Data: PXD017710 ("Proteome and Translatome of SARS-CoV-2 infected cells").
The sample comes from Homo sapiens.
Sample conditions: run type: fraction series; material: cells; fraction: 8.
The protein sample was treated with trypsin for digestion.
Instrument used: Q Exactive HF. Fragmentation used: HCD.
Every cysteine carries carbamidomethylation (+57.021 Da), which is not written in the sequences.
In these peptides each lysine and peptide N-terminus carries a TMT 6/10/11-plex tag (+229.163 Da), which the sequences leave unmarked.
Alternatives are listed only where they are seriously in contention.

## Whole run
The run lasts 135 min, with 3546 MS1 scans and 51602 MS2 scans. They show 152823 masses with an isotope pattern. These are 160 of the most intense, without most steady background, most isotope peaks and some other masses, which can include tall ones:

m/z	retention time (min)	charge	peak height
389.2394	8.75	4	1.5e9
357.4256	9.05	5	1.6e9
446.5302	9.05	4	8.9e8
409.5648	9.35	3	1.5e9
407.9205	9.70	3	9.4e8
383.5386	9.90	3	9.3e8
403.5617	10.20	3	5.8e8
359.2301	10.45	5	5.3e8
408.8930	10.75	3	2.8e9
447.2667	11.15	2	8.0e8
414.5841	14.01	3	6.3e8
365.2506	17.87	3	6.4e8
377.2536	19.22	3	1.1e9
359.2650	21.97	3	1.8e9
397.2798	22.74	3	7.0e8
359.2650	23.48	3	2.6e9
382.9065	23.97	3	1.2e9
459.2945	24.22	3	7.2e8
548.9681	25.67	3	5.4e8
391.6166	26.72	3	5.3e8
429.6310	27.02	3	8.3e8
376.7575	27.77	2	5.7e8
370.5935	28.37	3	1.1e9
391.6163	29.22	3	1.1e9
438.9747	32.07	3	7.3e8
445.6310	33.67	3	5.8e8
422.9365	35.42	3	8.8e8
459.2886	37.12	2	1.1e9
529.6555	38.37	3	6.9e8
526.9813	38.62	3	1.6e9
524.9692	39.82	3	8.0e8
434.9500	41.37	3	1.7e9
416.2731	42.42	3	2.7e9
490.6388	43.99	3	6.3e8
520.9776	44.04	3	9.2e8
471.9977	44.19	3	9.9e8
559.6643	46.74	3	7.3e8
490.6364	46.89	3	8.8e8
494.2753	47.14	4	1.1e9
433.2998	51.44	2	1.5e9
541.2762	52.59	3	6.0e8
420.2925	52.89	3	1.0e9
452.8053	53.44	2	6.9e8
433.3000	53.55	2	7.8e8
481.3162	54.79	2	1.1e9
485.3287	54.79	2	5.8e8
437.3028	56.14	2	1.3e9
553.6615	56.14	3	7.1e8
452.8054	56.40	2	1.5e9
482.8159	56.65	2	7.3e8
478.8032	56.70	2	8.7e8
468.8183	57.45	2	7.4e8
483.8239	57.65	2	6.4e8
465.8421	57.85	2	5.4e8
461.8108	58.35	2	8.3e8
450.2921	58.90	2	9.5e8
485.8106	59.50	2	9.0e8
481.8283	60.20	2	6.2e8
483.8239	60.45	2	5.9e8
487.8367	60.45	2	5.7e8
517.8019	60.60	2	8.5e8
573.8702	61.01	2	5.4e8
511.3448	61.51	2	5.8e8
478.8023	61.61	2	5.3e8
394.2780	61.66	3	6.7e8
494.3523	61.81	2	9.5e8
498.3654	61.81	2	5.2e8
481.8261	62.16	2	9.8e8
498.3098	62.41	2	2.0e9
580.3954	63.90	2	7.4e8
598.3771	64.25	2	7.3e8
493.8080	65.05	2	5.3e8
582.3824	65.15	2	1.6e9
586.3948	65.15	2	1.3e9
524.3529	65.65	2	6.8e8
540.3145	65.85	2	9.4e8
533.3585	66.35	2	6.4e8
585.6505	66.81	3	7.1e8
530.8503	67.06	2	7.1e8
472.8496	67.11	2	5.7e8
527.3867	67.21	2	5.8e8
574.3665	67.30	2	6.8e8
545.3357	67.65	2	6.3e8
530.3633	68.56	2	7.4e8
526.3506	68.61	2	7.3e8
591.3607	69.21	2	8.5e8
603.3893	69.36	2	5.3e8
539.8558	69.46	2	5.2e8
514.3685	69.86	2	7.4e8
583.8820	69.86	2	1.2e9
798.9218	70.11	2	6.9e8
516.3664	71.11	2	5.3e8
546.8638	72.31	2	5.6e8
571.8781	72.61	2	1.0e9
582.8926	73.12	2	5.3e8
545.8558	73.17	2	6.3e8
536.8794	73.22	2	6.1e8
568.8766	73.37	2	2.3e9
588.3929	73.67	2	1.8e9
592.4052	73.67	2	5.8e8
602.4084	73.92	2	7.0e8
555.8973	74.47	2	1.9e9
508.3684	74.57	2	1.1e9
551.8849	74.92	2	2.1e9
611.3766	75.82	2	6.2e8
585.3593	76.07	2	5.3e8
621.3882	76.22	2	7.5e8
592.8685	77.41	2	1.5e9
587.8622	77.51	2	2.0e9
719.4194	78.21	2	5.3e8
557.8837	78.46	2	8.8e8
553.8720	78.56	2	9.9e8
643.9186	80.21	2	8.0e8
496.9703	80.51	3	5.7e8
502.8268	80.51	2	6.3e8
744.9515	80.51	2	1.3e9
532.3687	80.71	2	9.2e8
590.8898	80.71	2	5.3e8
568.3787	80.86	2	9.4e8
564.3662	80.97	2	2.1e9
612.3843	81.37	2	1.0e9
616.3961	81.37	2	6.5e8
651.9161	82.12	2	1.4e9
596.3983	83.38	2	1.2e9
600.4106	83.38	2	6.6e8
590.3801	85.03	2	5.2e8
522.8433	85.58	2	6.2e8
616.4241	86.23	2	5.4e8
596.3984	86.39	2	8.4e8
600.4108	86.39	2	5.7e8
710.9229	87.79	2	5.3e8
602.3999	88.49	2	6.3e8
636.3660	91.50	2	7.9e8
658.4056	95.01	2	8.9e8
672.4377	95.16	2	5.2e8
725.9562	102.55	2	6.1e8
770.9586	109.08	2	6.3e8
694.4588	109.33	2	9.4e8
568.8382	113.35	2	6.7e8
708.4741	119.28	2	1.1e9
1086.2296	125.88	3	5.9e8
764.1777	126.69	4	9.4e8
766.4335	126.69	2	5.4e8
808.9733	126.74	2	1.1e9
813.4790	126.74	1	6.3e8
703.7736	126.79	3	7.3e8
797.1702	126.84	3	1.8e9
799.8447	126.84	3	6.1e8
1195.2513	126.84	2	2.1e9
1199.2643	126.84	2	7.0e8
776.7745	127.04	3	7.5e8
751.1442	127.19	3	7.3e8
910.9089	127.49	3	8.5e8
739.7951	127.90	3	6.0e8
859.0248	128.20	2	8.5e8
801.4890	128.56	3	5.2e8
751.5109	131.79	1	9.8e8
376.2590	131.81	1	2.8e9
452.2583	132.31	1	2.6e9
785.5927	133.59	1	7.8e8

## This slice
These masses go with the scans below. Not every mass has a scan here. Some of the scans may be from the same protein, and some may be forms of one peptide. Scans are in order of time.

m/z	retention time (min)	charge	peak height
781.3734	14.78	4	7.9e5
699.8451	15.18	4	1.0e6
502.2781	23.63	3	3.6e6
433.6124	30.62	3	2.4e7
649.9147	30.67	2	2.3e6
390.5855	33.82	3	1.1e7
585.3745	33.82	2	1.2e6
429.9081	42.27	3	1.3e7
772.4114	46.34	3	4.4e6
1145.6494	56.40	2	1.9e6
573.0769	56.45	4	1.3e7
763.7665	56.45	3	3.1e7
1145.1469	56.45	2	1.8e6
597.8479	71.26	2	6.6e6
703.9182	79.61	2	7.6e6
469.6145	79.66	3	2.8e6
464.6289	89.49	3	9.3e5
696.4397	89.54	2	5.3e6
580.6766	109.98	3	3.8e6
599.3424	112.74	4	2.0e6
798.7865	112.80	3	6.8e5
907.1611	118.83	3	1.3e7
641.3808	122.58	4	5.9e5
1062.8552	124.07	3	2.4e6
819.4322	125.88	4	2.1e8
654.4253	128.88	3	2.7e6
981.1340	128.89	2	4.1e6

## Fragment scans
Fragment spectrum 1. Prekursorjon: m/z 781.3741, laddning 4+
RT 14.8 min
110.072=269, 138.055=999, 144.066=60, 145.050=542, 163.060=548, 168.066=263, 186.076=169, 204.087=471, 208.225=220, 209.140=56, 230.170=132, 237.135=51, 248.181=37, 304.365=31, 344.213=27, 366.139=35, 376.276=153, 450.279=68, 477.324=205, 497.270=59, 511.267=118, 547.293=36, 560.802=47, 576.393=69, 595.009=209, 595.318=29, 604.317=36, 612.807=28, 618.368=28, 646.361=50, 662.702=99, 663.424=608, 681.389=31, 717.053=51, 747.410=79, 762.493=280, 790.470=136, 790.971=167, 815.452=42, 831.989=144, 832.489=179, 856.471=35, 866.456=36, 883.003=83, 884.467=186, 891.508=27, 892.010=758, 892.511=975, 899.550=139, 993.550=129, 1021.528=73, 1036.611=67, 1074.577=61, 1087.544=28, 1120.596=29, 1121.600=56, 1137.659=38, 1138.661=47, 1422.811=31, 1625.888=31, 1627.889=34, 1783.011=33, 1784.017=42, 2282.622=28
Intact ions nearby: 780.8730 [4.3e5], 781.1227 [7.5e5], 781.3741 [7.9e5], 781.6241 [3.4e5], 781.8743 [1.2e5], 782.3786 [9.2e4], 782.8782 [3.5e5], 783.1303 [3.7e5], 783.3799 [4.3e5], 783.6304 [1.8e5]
Matched peaks: 376.276 -> y1; 477.324 -> y2; 576.393 -> y3; 663.424 -> y4; 762.493 -> y5; 899.550 -> y6; 450.279 -> y6^2; 1036.611 -> y7; 1137.659 -> y8; 344.213 -> b1; 681.389 -> b4; 138.055 -> HexNAc fragment oxonium; 144.066 -> HexNAc fragment oxonium; 168.066 -> HexNAc-2H2O oxonium; 186.076 -> HexNAc-H2O oxonium; 204.087 -> HexNAc oxonium; 366.139 -> HexHexNAc oxonium; 595.009 -> Y1^3; 662.702 -> Y2^3; 790.470 -> Y0^2; 892.010 -> Y1^2; 993.550 -> Y2^2; 1074.577 -> Y3^2; 1783.011 -> Y1; 209.140 -> int HV-28; 237.135 -> int HV; 110.072 -> H immonium; 230.170 -> whole tag; 790.971 -> Y0^2 13C; 892.511 -> Y1^2 13C; 1138.661 -> y8 13C; 1784.017 -> Y1 13C
Sequence: N(HexNAc2Hex7)VTHHVSVTK with an M+2 precursor (confidence 0.90)
Protein: SUN domain-containing protein 1 (SUN1, O94901)

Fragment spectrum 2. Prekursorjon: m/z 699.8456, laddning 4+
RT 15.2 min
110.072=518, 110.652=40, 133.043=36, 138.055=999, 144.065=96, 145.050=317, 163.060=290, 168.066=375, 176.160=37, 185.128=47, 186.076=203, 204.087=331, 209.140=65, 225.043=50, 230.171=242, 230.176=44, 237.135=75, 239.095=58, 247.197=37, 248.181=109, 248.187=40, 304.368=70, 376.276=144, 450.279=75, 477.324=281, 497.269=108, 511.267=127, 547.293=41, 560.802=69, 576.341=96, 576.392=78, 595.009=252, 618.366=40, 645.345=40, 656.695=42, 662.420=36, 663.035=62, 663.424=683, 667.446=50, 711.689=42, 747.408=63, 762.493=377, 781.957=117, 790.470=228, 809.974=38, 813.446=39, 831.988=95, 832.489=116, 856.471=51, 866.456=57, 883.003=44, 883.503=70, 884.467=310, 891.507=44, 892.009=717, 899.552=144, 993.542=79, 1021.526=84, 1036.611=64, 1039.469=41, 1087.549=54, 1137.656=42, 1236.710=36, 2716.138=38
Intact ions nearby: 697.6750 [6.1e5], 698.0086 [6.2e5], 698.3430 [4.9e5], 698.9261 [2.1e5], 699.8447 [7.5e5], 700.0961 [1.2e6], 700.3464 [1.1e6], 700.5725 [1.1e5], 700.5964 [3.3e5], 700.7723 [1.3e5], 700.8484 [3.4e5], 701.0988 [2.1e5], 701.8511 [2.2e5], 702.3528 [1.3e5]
Matched peaks: 376.276 -> y1; 477.324 -> y2; 576.392 -> y3; 663.424 -> y4; 762.493 -> y5; 899.552 -> y6; 450.279 -> y6^2; 1036.611 -> y7; 1137.656 -> y8; 138.055 -> HexNAc fragment oxonium; 144.065 -> HexNAc fragment oxonium; 168.066 -> HexNAc-2H2O oxonium; 186.076 -> HexNAc-H2O oxonium; 204.087 -> HexNAc oxonium; 595.009 -> Y1^3; 790.470 -> Y0^2; 892.009 -> Y1^2; 993.542 -> Y2^2; 209.140 -> int HV-28; 237.135 -> int HV; 110.072 -> H immonium; 230.171 -> whole tag
Sequence: N(HexNAc2Hex5)VTHHVSVTK (confidence 0.90)
Protein: SUN domain-containing protein 1 (SUN1, O94901)

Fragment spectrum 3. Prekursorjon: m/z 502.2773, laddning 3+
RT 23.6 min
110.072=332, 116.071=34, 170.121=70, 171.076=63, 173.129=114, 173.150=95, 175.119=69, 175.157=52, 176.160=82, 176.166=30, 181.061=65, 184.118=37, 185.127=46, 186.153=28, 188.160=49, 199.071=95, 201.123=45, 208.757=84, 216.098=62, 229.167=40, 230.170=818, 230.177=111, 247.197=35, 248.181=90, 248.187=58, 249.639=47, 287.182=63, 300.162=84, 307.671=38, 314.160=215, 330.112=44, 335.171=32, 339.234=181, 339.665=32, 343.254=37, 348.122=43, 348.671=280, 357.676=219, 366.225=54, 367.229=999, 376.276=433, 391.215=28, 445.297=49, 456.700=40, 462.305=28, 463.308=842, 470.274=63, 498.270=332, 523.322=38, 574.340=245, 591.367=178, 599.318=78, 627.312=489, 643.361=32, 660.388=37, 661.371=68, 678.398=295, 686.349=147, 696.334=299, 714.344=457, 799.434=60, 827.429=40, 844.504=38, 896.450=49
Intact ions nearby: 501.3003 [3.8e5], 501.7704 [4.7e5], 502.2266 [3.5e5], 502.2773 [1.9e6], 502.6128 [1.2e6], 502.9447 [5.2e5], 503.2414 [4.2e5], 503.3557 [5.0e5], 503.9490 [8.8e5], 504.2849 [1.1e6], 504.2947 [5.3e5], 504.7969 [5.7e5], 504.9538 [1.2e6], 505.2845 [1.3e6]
Matched peaks: 376.276 -> y1; 463.308 -> y2; 591.367 -> y3; 678.398 -> y4; 367.229 -> b1; 184.118 -> b1^2; 498.270 -> b2; 249.639 -> b2^2; 627.312 -> b3; 314.160 -> b3^2; 714.344 -> b4; 357.676 -> b4^2; 827.429 -> b5; 445.297 -> y2-18; 574.340 -> y3-17; 287.182 -> y3-18^2; 660.388 -> y4-18; 661.371 -> y4-17; 696.334 -> b4-18; 348.671 -> b4-18^2; 896.450 -> b6-18; 339.234 -> a1; 470.274 -> a2; 599.318 -> a3; 686.349 -> a4; 799.434 -> a5; 173.129 -> int SL-28; 201.123 -> int SL; 216.098 -> int SQ; 330.112 -> int MES-18; 348.122 -> int MES; 110.072 -> H immonium; 230.170 -> whole tag
Sequence: HMESLSQSK (confidence 0.99)
Protein: Enhancer of mRNA-decapping protein 3 (EDC3, Q96F86)

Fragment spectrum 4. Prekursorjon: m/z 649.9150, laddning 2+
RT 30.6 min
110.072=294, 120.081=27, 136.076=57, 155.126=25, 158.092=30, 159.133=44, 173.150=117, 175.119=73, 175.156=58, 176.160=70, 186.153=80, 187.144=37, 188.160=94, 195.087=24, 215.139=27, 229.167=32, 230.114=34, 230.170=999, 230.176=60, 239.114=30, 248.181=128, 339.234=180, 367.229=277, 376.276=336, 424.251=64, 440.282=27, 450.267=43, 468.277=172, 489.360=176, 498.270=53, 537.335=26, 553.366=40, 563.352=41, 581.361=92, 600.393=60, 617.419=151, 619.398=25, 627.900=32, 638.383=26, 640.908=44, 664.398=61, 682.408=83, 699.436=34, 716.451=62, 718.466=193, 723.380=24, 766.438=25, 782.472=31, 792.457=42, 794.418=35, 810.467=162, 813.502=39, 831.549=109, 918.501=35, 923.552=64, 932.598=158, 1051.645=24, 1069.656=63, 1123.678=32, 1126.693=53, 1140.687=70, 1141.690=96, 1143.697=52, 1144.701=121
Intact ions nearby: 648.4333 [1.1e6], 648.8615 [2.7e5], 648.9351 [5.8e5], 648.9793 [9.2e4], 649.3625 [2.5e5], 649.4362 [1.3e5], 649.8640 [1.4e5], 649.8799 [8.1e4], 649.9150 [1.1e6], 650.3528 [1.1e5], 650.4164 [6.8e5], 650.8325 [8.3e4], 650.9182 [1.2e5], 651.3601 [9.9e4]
Matched peaks: 376.276 -> y1; 489.360 -> y2; 617.419 -> y3; 718.466 -> y4; 831.549 -> y5; 932.598 -> y6; 367.229 -> b1; 468.277 -> b2; 581.361 -> b3; 682.408 -> b4; 810.467 -> b5; 923.552 -> b6; 600.393 -> y3-17; 450.267 -> b2-18; 563.352 -> b3-18; 664.398 -> b4-18; 792.457 -> b5-18; 339.234 -> a1; 440.282 -> a2; 553.366 -> a3; 782.472 -> a5; 640.908 -> prec-18^2; 187.144 -> int TL-28; 215.139 -> int TL; 230.114 -> int TQ; 110.072 -> H immonium; 230.170 -> whole tag
Sequence: HTLTQIK (confidence 0.99)
Protein: T-complex protein 1 subunit zeta (CCT6A, P40227)

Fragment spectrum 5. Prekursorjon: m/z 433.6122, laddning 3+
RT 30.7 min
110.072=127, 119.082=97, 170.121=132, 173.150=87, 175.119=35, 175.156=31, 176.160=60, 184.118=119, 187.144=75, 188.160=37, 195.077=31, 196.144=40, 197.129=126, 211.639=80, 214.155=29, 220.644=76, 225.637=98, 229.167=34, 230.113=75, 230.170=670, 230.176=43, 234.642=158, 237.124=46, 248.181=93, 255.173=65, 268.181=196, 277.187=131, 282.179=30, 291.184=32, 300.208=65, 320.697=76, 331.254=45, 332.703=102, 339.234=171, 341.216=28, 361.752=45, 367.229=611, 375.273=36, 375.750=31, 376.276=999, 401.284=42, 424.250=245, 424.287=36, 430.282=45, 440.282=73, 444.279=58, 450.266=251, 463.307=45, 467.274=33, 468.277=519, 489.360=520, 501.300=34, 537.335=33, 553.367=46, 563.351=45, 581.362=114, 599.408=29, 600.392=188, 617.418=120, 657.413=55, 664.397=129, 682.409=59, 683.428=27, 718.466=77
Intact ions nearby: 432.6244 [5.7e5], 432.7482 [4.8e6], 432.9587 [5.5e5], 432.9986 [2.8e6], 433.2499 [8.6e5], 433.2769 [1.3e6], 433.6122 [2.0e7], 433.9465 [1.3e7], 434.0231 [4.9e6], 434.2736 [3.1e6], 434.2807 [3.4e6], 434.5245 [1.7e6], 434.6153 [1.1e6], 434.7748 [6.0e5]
The same neutral mass as scan 4, in a different charge state and at about the same time. Shared peaks include scan 4's b1, b2, b3, b4, y1, y2, y3 and y4.
Matched peaks: 376.276 -> y1; 489.360 -> y2; 617.418 -> y3; 718.466 -> y4; 367.229 -> b1; 184.118 -> b1^2; 468.277 -> b2; 234.642 -> b2^2; 581.362 -> b3; 291.184 -> b3^2; 682.409 -> b4; 599.408 -> y3-18; 600.392 -> y3-17; 450.266 -> b2-18; 225.637 -> b2-18^2; 563.351 -> b3-18; 282.179 -> b3-18^2; 664.397 -> b4-18; 332.703 -> b4-18^2; 339.234 -> a1; 440.282 -> a2; 553.367 -> a3; 230.113 -> int TQ; 110.072 -> H immonium; 230.170 -> whole tag
Sequence: HTLTQIK (confidence 0.99)
Protein: T-complex protein 1 subunit zeta (CCT6A, P40227)

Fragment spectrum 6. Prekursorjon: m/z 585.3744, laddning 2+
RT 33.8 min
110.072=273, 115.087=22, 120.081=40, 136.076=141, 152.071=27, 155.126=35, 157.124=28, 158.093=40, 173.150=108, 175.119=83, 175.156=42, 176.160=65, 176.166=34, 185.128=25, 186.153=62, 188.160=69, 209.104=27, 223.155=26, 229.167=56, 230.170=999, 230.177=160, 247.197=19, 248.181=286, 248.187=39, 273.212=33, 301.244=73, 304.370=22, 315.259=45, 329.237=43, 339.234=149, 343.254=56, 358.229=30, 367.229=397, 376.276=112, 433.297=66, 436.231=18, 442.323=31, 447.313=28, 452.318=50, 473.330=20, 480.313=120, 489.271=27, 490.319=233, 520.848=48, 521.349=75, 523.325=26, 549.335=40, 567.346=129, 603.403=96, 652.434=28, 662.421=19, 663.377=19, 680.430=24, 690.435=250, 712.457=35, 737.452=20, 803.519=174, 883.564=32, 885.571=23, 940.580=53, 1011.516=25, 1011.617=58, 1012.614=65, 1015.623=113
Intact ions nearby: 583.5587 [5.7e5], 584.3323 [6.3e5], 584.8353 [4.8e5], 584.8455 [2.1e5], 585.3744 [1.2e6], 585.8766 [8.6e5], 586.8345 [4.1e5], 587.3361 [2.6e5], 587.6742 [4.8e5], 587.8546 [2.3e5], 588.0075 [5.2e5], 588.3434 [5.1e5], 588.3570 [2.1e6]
Matched peaks: 376.276 -> y1; 433.297 -> y2; 490.319 -> y3; 603.403 -> y4; 690.435 -> y5; 803.519 -> y6; 367.229 -> b1; 480.313 -> b2; 567.346 -> b3; 680.430 -> b4; 737.452 -> b5; 549.335 -> b3-18; 662.421 -> b4-18; 339.234 -> a1; 452.318 -> a2; 652.434 -> a4; 110.072 -> H immonium; 230.170 -> whole tag
Sequence: HISIGGK (confidence 0.99)
Protein: Hepatocyte growth factor receptor (MET, P08581)

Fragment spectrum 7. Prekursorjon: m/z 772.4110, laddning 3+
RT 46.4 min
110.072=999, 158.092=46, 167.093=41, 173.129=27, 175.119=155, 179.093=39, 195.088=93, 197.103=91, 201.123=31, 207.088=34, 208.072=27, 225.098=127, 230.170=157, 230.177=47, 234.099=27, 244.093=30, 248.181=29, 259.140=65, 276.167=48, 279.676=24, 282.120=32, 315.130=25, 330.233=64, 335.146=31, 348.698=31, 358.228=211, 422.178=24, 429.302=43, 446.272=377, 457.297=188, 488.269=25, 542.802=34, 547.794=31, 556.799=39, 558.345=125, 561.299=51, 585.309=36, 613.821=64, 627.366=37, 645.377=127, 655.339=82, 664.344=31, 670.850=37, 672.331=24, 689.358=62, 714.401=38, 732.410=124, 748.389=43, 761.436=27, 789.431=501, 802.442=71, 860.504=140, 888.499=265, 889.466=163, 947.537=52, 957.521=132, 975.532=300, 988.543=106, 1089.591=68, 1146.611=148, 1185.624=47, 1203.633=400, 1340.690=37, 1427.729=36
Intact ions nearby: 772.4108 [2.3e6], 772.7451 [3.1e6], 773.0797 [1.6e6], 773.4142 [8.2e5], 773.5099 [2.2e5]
Matched peaks: 175.119 -> y1; 276.167 -> y2; 446.272 -> y4; 561.299 -> y5; 689.358 -> y6; 802.442 -> y7; 889.466 -> y8; 988.543 -> y9; 1089.591 -> y10; 1146.611 -> y11; 1203.633 -> y12; 1340.690 -> y13; 670.850 -> y13^2; 1427.729 -> y14; 358.228 -> b1; 457.297 -> b2; 558.345 -> b3; 645.377 -> b4; 732.410 -> b5; 789.431 -> b6; 888.499 -> b7; 975.532 -> b8; 556.799 -> b9^2; 585.309 -> b10^2; 613.821 -> b11^2; 664.344 -> b12^2; 158.092 -> y1-17; 259.140 -> y2-17; 672.331 -> y6-17; 1185.624 -> y12-18; 627.366 -> b4-18; 714.401 -> b5-18; 957.521 -> b8-18; 547.794 -> b9-18^2; 655.339 -> b12-18^2; 748.389 -> b14-18^2; 330.233 -> a1; 429.302 -> a2; 761.436 -> a6; 860.504 -> a7; 947.537 -> a8; 167.093 -> int HG-28; 173.129 -> int VT-28; 195.088 -> int HG; 197.103 -> int SH-28; 201.123 -> int VT; 207.088 -> int SH-18; 225.098 -> int SH; 244.093 -> int QD; 282.120 -> int SHG; 315.130 -> int QDA; 110.072 -> H immonium; 230.170 -> whole tag
Sequence: QVTSSGVSHGGTVSLQDAVTR (confidence 0.99)
Protein: SUN domain-containing protein 1 (SUN1, O94901)

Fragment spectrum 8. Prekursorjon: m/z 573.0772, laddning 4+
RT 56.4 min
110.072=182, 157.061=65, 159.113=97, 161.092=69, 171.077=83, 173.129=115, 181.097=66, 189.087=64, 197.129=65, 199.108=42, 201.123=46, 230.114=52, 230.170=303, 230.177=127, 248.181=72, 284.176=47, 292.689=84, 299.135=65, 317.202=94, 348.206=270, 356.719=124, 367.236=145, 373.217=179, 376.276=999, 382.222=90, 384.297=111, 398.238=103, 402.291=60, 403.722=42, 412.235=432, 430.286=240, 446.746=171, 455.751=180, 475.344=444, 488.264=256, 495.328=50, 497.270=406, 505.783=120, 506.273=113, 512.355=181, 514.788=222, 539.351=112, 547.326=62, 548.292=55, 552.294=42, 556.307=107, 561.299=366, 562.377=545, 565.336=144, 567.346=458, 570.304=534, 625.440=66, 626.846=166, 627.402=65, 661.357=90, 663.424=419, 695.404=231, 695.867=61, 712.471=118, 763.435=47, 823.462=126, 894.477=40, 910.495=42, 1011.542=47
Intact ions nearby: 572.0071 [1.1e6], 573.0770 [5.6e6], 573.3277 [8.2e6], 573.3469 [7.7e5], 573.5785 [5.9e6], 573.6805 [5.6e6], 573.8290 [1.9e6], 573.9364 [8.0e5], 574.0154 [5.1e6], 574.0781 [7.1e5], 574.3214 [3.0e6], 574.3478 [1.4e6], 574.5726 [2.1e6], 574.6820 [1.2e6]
Matched peaks: 376.276 -> y1; 475.344 -> y2; 562.377 -> y3; 663.424 -> y4; 317.202 -> b1; 430.286 -> b2; 567.346 -> b3; 284.176 -> b3^2; 695.404 -> b4; 348.206 -> b4^2; 823.462 -> b5; 412.235 -> b5^2; 910.495 -> b6; 455.751 -> b6^2; 1011.542 -> b7; 506.273 -> b7^2; 570.304 -> b8^2; 626.846 -> b9^2; 403.722 -> b5-17^2; 446.746 -> b6-18^2; 497.270 -> b7-18^2; 561.299 -> b8-18^2; 661.357 -> b10-18^2; 402.291 -> a2; 539.351 -> a3; 161.092 -> int ST-28; 171.077 -> int ST-18; 173.129 -> int LS-28; 189.087 -> int ST; 201.123 -> int LS; 230.114 -> int TQ; 110.072 -> H immonium; 230.170 -> whole tag
Sequence: SLHQQSTQLSSSLTSVK (confidence 0.99)
Protein: Prominin-1 (PROM1, O43490)

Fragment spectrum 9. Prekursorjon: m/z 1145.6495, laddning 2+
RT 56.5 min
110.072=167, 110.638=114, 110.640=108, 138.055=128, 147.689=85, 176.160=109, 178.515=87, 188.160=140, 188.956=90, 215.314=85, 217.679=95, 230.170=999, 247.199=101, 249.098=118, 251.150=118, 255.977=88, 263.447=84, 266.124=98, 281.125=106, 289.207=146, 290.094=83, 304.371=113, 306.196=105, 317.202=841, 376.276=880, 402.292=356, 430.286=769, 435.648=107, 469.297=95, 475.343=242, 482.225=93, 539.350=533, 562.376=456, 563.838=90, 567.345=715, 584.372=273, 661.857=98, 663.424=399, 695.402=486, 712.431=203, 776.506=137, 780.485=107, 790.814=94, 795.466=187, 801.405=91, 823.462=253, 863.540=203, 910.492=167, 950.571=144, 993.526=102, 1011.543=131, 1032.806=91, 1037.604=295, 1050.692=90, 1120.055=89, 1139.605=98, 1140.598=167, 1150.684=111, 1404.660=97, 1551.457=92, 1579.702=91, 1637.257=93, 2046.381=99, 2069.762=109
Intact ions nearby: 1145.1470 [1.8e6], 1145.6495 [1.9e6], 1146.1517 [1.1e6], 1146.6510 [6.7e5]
Matched peaks: 376.276 -> y1; 475.343 -> y2; 562.376 -> y3; 663.424 -> y4; 776.506 -> y5; 863.540 -> y6; 950.571 -> y7; 1037.604 -> y8; 1150.684 -> y9; 317.202 -> b1; 430.286 -> b2; 567.345 -> b3; 695.402 -> b4; 823.462 -> b5; 910.492 -> b6; 1011.543 -> b7; 1139.605 -> b8; 993.526 -> b7-18; 289.207 -> a1; 402.292 -> a2; 539.350 -> a3; 795.466 -> a5; 251.150 -> int LH; 266.124 -> int HQ; 110.072 -> H immonium; 230.170 -> whole tag
Sequence: SLHQQSTQLSSSLTSVK with an M+1 precursor (confidence 0.99)
Protein: Prominin-1 (PROM1, O43490)

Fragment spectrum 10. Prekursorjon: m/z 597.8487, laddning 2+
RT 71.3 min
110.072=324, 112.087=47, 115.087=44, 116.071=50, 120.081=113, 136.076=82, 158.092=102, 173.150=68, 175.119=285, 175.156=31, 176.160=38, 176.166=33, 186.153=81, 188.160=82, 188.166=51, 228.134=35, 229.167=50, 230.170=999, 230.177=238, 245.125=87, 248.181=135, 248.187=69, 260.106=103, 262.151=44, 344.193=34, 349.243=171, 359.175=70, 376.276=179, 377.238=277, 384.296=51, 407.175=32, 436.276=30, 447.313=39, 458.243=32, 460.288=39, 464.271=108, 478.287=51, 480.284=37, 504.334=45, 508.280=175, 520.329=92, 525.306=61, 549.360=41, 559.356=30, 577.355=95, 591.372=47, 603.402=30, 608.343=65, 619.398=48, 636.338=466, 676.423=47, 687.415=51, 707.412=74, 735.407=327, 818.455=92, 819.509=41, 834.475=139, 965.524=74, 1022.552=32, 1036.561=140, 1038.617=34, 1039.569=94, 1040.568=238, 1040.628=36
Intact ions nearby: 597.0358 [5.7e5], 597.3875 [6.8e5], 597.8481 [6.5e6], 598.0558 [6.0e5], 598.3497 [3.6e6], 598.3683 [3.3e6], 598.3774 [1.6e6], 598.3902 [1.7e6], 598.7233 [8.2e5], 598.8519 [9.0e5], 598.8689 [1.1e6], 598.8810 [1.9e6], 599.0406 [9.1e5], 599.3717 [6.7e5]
Matched peaks: 175.119 -> y1; 262.151 -> y2; 460.288 -> y4; 559.356 -> y5; 687.415 -> y6; 818.455 -> y7; 377.238 -> b1; 508.280 -> b2; 636.338 -> b3; 735.407 -> b4; 834.475 -> b5; 158.092 -> y1-17; 245.125 -> y2-17; 344.193 -> y3-17; 349.243 -> a1; 480.284 -> a2; 608.343 -> a3; 707.412 -> a4; 359.175 -> int MQV; 458.243 -> int MQVV; 112.087 -> R-17 immonium; 120.081 -> F immonium; 230.170 -> whole tag
Sequence: FMQVVVSR (confidence 0.99)
Protein: Hepatocyte growth factor receptor (MET, P08581)

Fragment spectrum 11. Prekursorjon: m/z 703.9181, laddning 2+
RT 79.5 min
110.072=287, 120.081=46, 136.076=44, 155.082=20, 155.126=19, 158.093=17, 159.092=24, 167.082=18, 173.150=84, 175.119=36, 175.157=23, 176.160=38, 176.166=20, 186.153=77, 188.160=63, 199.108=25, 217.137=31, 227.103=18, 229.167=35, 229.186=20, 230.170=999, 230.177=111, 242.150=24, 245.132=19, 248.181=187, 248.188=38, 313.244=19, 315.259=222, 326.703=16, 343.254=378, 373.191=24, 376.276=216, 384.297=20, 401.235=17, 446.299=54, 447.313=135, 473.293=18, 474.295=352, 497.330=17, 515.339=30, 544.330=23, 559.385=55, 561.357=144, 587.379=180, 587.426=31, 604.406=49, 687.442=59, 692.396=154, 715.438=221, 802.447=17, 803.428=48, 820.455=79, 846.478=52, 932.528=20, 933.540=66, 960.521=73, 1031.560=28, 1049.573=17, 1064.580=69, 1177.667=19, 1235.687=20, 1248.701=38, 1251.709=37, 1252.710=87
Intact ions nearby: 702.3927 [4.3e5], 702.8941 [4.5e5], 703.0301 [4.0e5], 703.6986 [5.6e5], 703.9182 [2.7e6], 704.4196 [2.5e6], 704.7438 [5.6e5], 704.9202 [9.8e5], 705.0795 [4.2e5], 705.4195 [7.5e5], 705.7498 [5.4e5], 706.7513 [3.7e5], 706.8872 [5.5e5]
Matched peaks: 376.276 -> y1; 447.313 -> y2; 561.357 -> y3; 692.396 -> y4; 820.455 -> y5; 933.540 -> y6; 1064.580 -> y7; 343.254 -> b1; 474.295 -> b2; 587.379 -> b3; 715.438 -> b4; 846.478 -> b5; 960.521 -> b6; 1031.560 -> b7; 544.330 -> y3-17; 803.428 -> y5-17; 315.259 -> a1; 446.299 -> a2; 559.385 -> a3; 687.442 -> a4; 932.528 -> a6; 217.137 -> int ML-28; 242.150 -> int LQ; 245.132 -> int ML; 373.191 -> int MLQ; 230.170 -> whole tag
Sequence: LMLQMNAK (confidence 0.99)
Protein: M-phase phosphoprotein 6 (MPHOSPH6, Q99547)

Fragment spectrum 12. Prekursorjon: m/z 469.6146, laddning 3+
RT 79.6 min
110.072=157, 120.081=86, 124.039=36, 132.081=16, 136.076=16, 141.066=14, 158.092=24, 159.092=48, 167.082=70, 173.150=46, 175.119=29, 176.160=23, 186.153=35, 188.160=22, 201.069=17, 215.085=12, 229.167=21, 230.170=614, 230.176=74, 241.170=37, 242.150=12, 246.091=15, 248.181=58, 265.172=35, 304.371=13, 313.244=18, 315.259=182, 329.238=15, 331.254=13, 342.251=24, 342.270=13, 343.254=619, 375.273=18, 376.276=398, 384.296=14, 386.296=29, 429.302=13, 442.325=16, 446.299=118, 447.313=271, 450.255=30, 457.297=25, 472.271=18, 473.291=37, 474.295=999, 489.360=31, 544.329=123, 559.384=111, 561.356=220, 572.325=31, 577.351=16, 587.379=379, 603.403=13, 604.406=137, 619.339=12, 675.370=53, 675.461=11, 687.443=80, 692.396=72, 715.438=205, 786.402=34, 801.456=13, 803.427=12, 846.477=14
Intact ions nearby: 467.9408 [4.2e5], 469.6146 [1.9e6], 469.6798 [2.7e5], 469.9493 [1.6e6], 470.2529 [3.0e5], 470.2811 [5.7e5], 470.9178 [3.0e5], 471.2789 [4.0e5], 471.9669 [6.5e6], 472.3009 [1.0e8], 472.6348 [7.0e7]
Same neutral mass as scan 11, in a different charge state and at about the same time. Recurring here: scan 11's b2, b3, b4, b5, y1, y2, y3 and y4.
Matched peaks: 376.276 -> y1; 447.313 -> y2; 561.356 -> y3; 692.396 -> y4; 343.254 -> b1; 474.295 -> b2; 587.379 -> b3; 715.438 -> b4; 846.477 -> b5; 429.302 -> y2-18; 544.329 -> y3-17; 675.370 -> y4-17; 803.427 -> y5-17; 315.259 -> a1; 446.299 -> a2; 559.384 -> a3; 687.443 -> a4; 242.150 -> int LQ; 246.091 -> int MN; 230.170 -> whole tag
Sequence: LMLQMNAK (confidence 0.99)
Protein: M-phase phosphoprotein 6 (MPHOSPH6, Q99547)

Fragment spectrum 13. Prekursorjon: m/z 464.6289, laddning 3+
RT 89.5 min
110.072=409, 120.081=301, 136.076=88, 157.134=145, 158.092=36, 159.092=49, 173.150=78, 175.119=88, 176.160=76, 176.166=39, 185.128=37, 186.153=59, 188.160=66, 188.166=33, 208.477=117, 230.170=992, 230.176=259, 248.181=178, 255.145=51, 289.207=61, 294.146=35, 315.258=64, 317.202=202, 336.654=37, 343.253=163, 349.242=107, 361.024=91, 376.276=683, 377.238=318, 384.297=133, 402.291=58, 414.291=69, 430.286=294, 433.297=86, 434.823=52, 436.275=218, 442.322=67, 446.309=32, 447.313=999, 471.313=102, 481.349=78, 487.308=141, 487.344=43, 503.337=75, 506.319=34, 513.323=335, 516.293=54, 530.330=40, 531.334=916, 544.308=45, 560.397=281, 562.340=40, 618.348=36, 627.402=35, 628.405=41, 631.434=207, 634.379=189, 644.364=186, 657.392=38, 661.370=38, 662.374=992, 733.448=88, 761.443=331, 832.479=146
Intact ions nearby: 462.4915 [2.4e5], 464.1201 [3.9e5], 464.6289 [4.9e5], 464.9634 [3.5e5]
Matched peaks: 376.276 -> y1; 447.313 -> y2; 560.397 -> y3; 631.434 -> y4; 317.202 -> b1; 430.286 -> b2; 531.334 -> b3; 662.374 -> b4; 761.443 -> b5; 832.479 -> b6; 513.323 -> b3-18; 644.364 -> b4-18; 289.207 -> a1; 402.291 -> a2; 503.337 -> a3; 634.379 -> a4; 733.448 -> a5; 157.134 -> int AL-28; 185.128 -> int AL; 230.170 -> whole tag
Sequence: SLTMVALAK (confidence 0.99)
Protein: Serine beta-lactamase-like protein LACTB, mitochondrial (LACTB, P83111)

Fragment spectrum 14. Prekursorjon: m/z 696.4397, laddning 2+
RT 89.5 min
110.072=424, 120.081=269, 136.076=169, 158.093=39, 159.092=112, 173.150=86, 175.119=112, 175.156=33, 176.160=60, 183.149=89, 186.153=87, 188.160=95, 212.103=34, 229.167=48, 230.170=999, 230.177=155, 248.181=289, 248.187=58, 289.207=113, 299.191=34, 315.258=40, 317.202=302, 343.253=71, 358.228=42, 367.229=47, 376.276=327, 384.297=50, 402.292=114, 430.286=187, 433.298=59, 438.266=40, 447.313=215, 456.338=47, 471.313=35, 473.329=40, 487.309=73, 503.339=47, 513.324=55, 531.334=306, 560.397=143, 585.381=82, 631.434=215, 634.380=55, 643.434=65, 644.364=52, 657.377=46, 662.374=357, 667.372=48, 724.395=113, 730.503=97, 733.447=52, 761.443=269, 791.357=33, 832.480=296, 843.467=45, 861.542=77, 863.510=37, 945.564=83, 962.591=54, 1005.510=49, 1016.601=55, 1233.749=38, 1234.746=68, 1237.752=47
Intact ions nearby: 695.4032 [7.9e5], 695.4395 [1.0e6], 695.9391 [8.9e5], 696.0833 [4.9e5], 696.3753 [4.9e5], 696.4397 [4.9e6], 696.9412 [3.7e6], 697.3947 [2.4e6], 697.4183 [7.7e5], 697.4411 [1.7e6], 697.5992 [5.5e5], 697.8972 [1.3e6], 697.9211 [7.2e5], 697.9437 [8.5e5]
Same neutral mass as scan 13, in a different charge state and at about the same time. The peaks in common include that scan's b3, b4, b5, b6, y1, y2, y3 and y4.
Matched peaks: 376.276 -> y1; 447.313 -> y2; 560.397 -> y3; 631.434 -> y4; 730.503 -> y5; 861.542 -> y6; 962.591 -> y7; 317.202 -> b1; 430.286 -> b2; 531.334 -> b3; 662.374 -> b4; 761.443 -> b5; 832.480 -> b6; 945.564 -> b7; 1016.601 -> b8; 513.324 -> b3-18; 644.364 -> b4-18; 289.207 -> a1; 402.292 -> a2; 503.339 -> a3; 634.380 -> a4; 733.447 -> a5; 230.170 -> whole tag
Sequence: SLTMVALAK (confidence 0.99)
Protein: Serine beta-lactamase-like protein LACTB, mitochondrial (LACTB, P83111)

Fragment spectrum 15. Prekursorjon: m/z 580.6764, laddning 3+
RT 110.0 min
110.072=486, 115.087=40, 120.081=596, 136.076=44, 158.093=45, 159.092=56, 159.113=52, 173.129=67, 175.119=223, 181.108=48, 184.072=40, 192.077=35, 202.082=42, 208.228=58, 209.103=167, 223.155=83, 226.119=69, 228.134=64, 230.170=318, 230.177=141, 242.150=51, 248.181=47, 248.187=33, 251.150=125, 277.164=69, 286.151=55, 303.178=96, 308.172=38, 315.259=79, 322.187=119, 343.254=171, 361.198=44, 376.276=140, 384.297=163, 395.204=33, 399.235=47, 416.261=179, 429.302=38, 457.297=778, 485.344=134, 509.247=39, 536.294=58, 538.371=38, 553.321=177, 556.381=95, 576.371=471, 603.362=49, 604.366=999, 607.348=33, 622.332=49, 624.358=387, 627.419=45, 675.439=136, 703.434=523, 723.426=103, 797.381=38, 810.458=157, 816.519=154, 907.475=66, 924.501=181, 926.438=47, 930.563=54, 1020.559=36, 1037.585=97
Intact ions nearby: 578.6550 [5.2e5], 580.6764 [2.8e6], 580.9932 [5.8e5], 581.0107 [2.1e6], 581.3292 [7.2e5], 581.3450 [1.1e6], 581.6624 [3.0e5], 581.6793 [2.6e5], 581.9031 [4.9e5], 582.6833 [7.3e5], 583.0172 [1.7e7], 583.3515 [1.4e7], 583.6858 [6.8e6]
Matched peaks: 175.119 -> y1; 303.178 -> y2; 416.261 -> y3; 553.321 -> y4; 277.164 -> y4^2; 624.358 -> y5; 723.426 -> y6; 810.458 -> y7; 924.501 -> y8; 1037.585 -> y9; 343.254 -> b1; 457.297 -> b2; 604.366 -> b3; 703.434 -> b4; 816.519 -> b5; 930.563 -> b6; 158.093 -> y1-17; 286.151 -> y2-17; 399.235 -> y3-17; 536.294 -> y4-17; 907.475 -> y8-17; 1020.559 -> y9-17; 315.259 -> a1; 429.302 -> a2; 576.371 -> a3; 675.439 -> a4; 181.108 -> int AH-28; 184.072 -> int NS-18; 202.082 -> int NS; 209.103 -> int AH; 223.155 -> int HL-28; 228.134 -> int LN; 242.150 -> int LQ; 251.150 -> int HL; 308.172 -> int VAH; 322.187 -> int AHL; 395.204 -> int SVAH; 110.072 -> H immonium; 120.081 -> F immonium; 230.170 -> whole tag
Sequence: INFVLNSVAHLQR (confidence 0.99)
Protein: TELO2-interacting protein 1 homolog (TTI1, O43156)

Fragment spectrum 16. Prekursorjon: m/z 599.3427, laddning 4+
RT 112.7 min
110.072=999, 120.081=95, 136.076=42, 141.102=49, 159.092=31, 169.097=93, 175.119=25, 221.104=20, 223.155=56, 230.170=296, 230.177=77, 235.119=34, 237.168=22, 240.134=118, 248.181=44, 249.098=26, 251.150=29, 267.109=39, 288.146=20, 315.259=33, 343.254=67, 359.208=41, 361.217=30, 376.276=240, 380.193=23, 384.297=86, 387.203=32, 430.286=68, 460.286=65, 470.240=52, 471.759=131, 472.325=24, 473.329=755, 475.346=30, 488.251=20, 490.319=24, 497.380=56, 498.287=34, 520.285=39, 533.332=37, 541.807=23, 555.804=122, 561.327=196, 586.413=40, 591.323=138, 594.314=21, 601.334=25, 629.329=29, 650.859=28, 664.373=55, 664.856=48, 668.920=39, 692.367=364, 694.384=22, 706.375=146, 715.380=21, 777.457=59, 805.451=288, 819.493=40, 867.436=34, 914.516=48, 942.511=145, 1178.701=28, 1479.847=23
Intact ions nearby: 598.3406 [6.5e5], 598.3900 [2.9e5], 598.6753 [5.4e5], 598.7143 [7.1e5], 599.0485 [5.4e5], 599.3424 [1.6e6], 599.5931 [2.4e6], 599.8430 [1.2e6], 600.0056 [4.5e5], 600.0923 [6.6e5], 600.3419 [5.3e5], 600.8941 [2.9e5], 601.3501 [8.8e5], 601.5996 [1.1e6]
Matched peaks: 376.276 -> y1; 473.329 -> y2; 237.168 -> y2^2; 586.413 -> y3; 343.254 -> b1; 430.286 -> b2; 561.327 -> b3; 692.367 -> b4; 805.451 -> b5; 942.511 -> b6; 471.759 -> b6^2; 520.285 -> b7^2; 555.804 -> b8^2; 591.323 -> b9^2; 664.856 -> b10^2; 715.380 -> b11^2; 706.375 -> b11-18^2; 315.259 -> a1; 533.332 -> a3; 664.373 -> a4; 777.457 -> a5; 914.516 -> a6; 141.102 -> int PA-28; 169.097 -> int PA; 223.155 -> int IH-28; 235.119 -> int HP; 240.134 -> int PAA; 249.098 -> int EH-18; 251.150 -> int IH; 267.109 -> int EH; 380.193 -> int LEH; 387.203 -> int PAAF; 488.251 -> int PAAFT; 601.334 -> int PAAFTL; 110.072 -> H immonium; 120.081 -> F immonium; 230.170 -> whole tag
Sequence: LSMMIHPAAFTLEHIPK (confidence 0.99)
Protein: SUN domain-containing protein 1 (SUN1, O94901)

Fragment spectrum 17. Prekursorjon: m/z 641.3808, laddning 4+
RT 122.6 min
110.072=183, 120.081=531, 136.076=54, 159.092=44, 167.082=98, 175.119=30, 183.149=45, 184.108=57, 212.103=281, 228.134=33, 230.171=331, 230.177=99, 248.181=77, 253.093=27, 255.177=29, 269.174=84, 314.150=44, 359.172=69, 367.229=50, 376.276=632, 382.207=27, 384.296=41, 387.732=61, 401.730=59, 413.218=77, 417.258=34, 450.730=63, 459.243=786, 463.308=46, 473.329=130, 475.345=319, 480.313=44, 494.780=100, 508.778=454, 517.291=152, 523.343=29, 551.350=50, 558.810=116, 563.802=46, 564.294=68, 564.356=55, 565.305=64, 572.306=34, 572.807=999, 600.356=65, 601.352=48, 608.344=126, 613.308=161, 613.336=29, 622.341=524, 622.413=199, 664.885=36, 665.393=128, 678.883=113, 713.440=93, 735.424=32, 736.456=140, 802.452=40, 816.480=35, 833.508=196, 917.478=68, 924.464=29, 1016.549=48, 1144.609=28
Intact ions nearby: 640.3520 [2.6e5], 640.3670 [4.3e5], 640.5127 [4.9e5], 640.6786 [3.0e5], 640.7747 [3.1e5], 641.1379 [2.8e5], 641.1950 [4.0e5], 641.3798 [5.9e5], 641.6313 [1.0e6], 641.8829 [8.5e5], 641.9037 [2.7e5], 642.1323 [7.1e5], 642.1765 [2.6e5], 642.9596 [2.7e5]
Matched peaks: 376.276 -> y1; 475.345 -> y2; 622.413 -> y3; 736.456 -> y4; 833.508 -> y5; 417.258 -> y5^2; 367.229 -> b1; 480.313 -> b2; 551.350 -> b3; 665.393 -> b4; 802.452 -> b5; 401.730 -> b5^2; 917.478 -> b6; 459.243 -> b6^2; 1016.549 -> b7; 508.778 -> b7^2; 1144.609 -> b8; 572.807 -> b8^2; 382.207 -> b8^3; 622.341 -> b9^2; 678.883 -> b10^2; 735.424 -> b11^2; 816.480 -> y5-17; 450.730 -> b6-17^2; 563.802 -> b8-18^2; 564.294 -> b8-17^2; 613.336 -> b9-18^2; 184.108 -> int PN-28; 212.103 -> int PN; 228.134 -> int VQ; 253.093 -> int HD; 359.172 -> int PNF; 110.072 -> H immonium; 120.081 -> F immonium; 230.171 -> whole tag
Sequence: HLANHDVQVILFLPNFVK (confidence 0.99)
Protein: Enhancer of mRNA-decapping protein 3 (EDC3, Q96F86)

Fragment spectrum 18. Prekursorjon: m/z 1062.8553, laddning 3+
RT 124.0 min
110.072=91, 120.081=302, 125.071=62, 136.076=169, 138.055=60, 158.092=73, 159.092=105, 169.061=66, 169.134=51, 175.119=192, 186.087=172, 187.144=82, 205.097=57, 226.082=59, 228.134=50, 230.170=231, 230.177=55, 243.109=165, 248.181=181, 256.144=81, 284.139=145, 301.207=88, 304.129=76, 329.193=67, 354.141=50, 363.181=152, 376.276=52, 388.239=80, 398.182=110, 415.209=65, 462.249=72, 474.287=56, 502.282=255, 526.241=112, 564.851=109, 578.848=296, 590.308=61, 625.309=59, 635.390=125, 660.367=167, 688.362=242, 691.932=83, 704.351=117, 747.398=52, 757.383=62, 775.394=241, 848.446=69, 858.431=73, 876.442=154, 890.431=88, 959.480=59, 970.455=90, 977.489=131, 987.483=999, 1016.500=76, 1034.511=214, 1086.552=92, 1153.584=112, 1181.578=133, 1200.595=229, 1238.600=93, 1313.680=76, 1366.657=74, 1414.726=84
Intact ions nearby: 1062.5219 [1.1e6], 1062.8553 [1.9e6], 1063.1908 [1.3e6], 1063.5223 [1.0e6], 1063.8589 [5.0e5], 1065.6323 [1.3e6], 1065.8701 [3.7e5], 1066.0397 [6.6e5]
Matched peaks: 175.119 -> y1; 363.181 -> y3; 462.249 -> y4; 590.308 -> y5; 704.351 -> y6; 890.431 -> y7; 987.483 -> y8; 1086.552 -> y9; 1200.595 -> y10; 1313.680 -> y11; 1414.726 -> y12; 301.207 -> b1; 388.239 -> b2; 502.282 -> b3; 688.362 -> b4; 775.394 -> b5; 876.442 -> b6; 977.489 -> b7; 1034.511 -> b8; 1181.578 -> b9; 1238.600 -> b10; 1366.657 -> b11; 158.092 -> y1-17; 970.455 -> y8-17; 757.383 -> b5-18; 858.431 -> b6-18; 959.480 -> b7-18; 1016.500 -> b8-18; 474.287 -> a3; 660.367 -> a4; 747.398 -> a5; 848.446 -> a6; 1153.584 -> a9; 186.087 -> int GQ; 205.097 -> int GF; 228.134 -> int IN; 243.109 -> int NQ; 256.144 -> int PW-28; 284.139 -> int PW; 398.182 -> int PWN; 526.241 -> int PWNQ; 625.309 -> int PWNQV; 120.081 -> F immonium; 136.076 -> Y immonium; 159.092 -> W immonium; 230.170 -> whole tag
Sequence: ASNWSTTGFGQGQGYTINVPWNQVGMR with an M+1 precursor (confidence 0.99)
Protein: Protein deacetylase HDAC6 (HDAC6, Q9UBN7)

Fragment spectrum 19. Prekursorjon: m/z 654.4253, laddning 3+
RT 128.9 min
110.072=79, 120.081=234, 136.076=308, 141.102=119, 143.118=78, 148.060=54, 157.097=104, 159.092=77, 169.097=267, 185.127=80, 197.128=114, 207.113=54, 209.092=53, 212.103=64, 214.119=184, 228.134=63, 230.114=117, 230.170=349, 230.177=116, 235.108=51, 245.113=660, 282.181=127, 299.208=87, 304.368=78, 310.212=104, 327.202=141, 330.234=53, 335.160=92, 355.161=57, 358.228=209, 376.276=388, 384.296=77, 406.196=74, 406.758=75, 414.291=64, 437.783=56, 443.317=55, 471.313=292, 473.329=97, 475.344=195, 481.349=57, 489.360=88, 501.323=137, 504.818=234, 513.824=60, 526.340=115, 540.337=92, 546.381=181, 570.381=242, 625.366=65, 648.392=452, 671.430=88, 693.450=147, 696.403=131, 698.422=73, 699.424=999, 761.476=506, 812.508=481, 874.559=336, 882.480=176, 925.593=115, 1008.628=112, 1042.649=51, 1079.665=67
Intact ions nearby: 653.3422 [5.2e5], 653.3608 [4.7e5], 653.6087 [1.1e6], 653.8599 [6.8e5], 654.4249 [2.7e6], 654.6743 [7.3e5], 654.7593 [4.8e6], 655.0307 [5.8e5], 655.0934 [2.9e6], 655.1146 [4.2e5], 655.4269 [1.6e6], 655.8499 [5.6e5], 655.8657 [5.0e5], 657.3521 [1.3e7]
Matched peaks: 376.276 -> y1; 475.344 -> y2; 546.381 -> y3; 693.450 -> y4; 501.323 -> b3; 648.392 -> b4; 761.476 -> b5; 874.559 -> b6; 1042.649 -> b8; 473.329 -> a3; 282.181 -> int LPA; 120.081 -> F immonium; 230.170 -> whole tag
Sequence: ATVFLLPALIFAVK (confidence 0.99)
Protein: Prominin-1 (PROM1, O43490)

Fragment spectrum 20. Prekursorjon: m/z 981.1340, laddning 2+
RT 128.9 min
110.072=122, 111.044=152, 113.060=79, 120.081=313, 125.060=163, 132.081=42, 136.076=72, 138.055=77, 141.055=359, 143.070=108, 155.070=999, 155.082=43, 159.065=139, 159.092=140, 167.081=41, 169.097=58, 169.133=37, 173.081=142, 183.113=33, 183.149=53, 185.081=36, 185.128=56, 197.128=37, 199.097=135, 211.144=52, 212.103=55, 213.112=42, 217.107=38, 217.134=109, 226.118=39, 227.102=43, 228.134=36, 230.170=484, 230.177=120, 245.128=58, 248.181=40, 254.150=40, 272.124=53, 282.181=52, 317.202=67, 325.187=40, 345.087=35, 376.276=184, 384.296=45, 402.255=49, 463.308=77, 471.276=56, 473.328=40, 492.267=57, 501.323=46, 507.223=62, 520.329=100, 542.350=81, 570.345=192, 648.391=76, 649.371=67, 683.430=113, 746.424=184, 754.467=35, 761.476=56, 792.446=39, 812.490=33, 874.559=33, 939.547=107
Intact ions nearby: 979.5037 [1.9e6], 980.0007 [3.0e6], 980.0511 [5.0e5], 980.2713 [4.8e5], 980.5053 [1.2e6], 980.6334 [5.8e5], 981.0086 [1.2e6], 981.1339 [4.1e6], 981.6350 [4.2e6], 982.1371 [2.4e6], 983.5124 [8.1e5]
Same neutral mass as scan 19, at another charge and at about the same time. Recurring here: scan 19's b3, b4, b5, b6 and y1.
Matched peaks: 376.276 -> y1; 402.255 -> b2; 501.323 -> b3; 648.391 -> b4; 761.476 -> b5; 874.559 -> b6; 473.328 -> a3; 120.081 -> F immonium; 230.170 -> whole tag
Sequence: ATVFLLPALIFAVK (confidence 0.90)
Protein: Prominin-1 (PROM1, O43490)

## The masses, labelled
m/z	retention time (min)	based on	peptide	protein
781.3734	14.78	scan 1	N(HexNAc2Hex7)VTHHVSVTK with an M+2 precursor	SUN1
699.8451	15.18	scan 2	N(HexNAc2Hex5)VTHHVSVTK	SUN1
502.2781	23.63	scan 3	HMESLSQSK	EDC3
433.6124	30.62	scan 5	HTLTQIK	CCT6A
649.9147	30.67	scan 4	HTLTQIK	CCT6A
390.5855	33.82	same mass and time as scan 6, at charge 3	HISIGGK	MET
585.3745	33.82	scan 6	HISIGGK	MET
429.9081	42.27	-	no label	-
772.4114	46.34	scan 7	QVTSSGVSHGGTVSLQDAVTR	SUN1
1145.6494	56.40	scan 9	SLHQQSTQLSSSLTSVK with an M+1 precursor	PROM1
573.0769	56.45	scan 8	SLHQQSTQLSSSLTSVK	PROM1
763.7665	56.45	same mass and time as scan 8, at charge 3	SLHQQSTQLSSSLTSVK	PROM1
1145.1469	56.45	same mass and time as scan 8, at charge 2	SLHQQSTQLSSSLTSVK	PROM1
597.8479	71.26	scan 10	FMQVVVSR	MET
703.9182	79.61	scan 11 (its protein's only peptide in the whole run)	LMLQMNAK	MPHOSPH6 (rests on one peptide)
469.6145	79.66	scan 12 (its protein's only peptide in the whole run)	LMLQMNAK	MPHOSPH6 (rests on one peptide)
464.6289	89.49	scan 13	SLTMVALAK	LACTB
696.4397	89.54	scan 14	SLTMVALAK	LACTB
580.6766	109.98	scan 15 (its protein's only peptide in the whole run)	INFVLNSVAHLQR	TTI1 (rests on one peptide)
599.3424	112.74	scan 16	LSMMIHPAAFTLEHIPK	SUN1
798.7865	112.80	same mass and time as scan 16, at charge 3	LSMMIHPAAFTLEHIPK	SUN1
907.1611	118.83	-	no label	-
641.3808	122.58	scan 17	HLANHDVQVILFLPNFVK	EDC3
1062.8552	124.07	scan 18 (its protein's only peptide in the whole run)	ASNWSTTGFGQGQGYTINVPWNQVGMR with an M+1 precursor	HDAC6 (rests on one peptide)
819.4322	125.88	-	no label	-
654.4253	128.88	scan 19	ATVFLLPALIFAVK	PROM1
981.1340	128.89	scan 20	ATVFLLPALIFAVK	PROM1

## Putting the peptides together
- Scans 1, 2, 7 and 16: 3 peptides of SUN domain-containing protein 1 (SUN1, O94901). These scans cover residues 110-130, 561-570 and 682-698 of its 785 residues.
- Scans 3 and 17: 2 peptides of Enhancer of mRNA-decapping protein 3 (EDC3, Q96F86). These scans cover residues 145-153 and 356-373 of its 508 residues.
- Scans 6 and 10: 2 peptides of Hepatocyte growth factor receptor (MET, P08581). These scans cover residues 462-469 and 689-695 of its 1390 residues.
- Scans 8, 9, 19 and 20: 2 peptides of Prominin-1 (PROM1, O43490). These scans cover residues 279-295 and 801-814 of its 865 residues.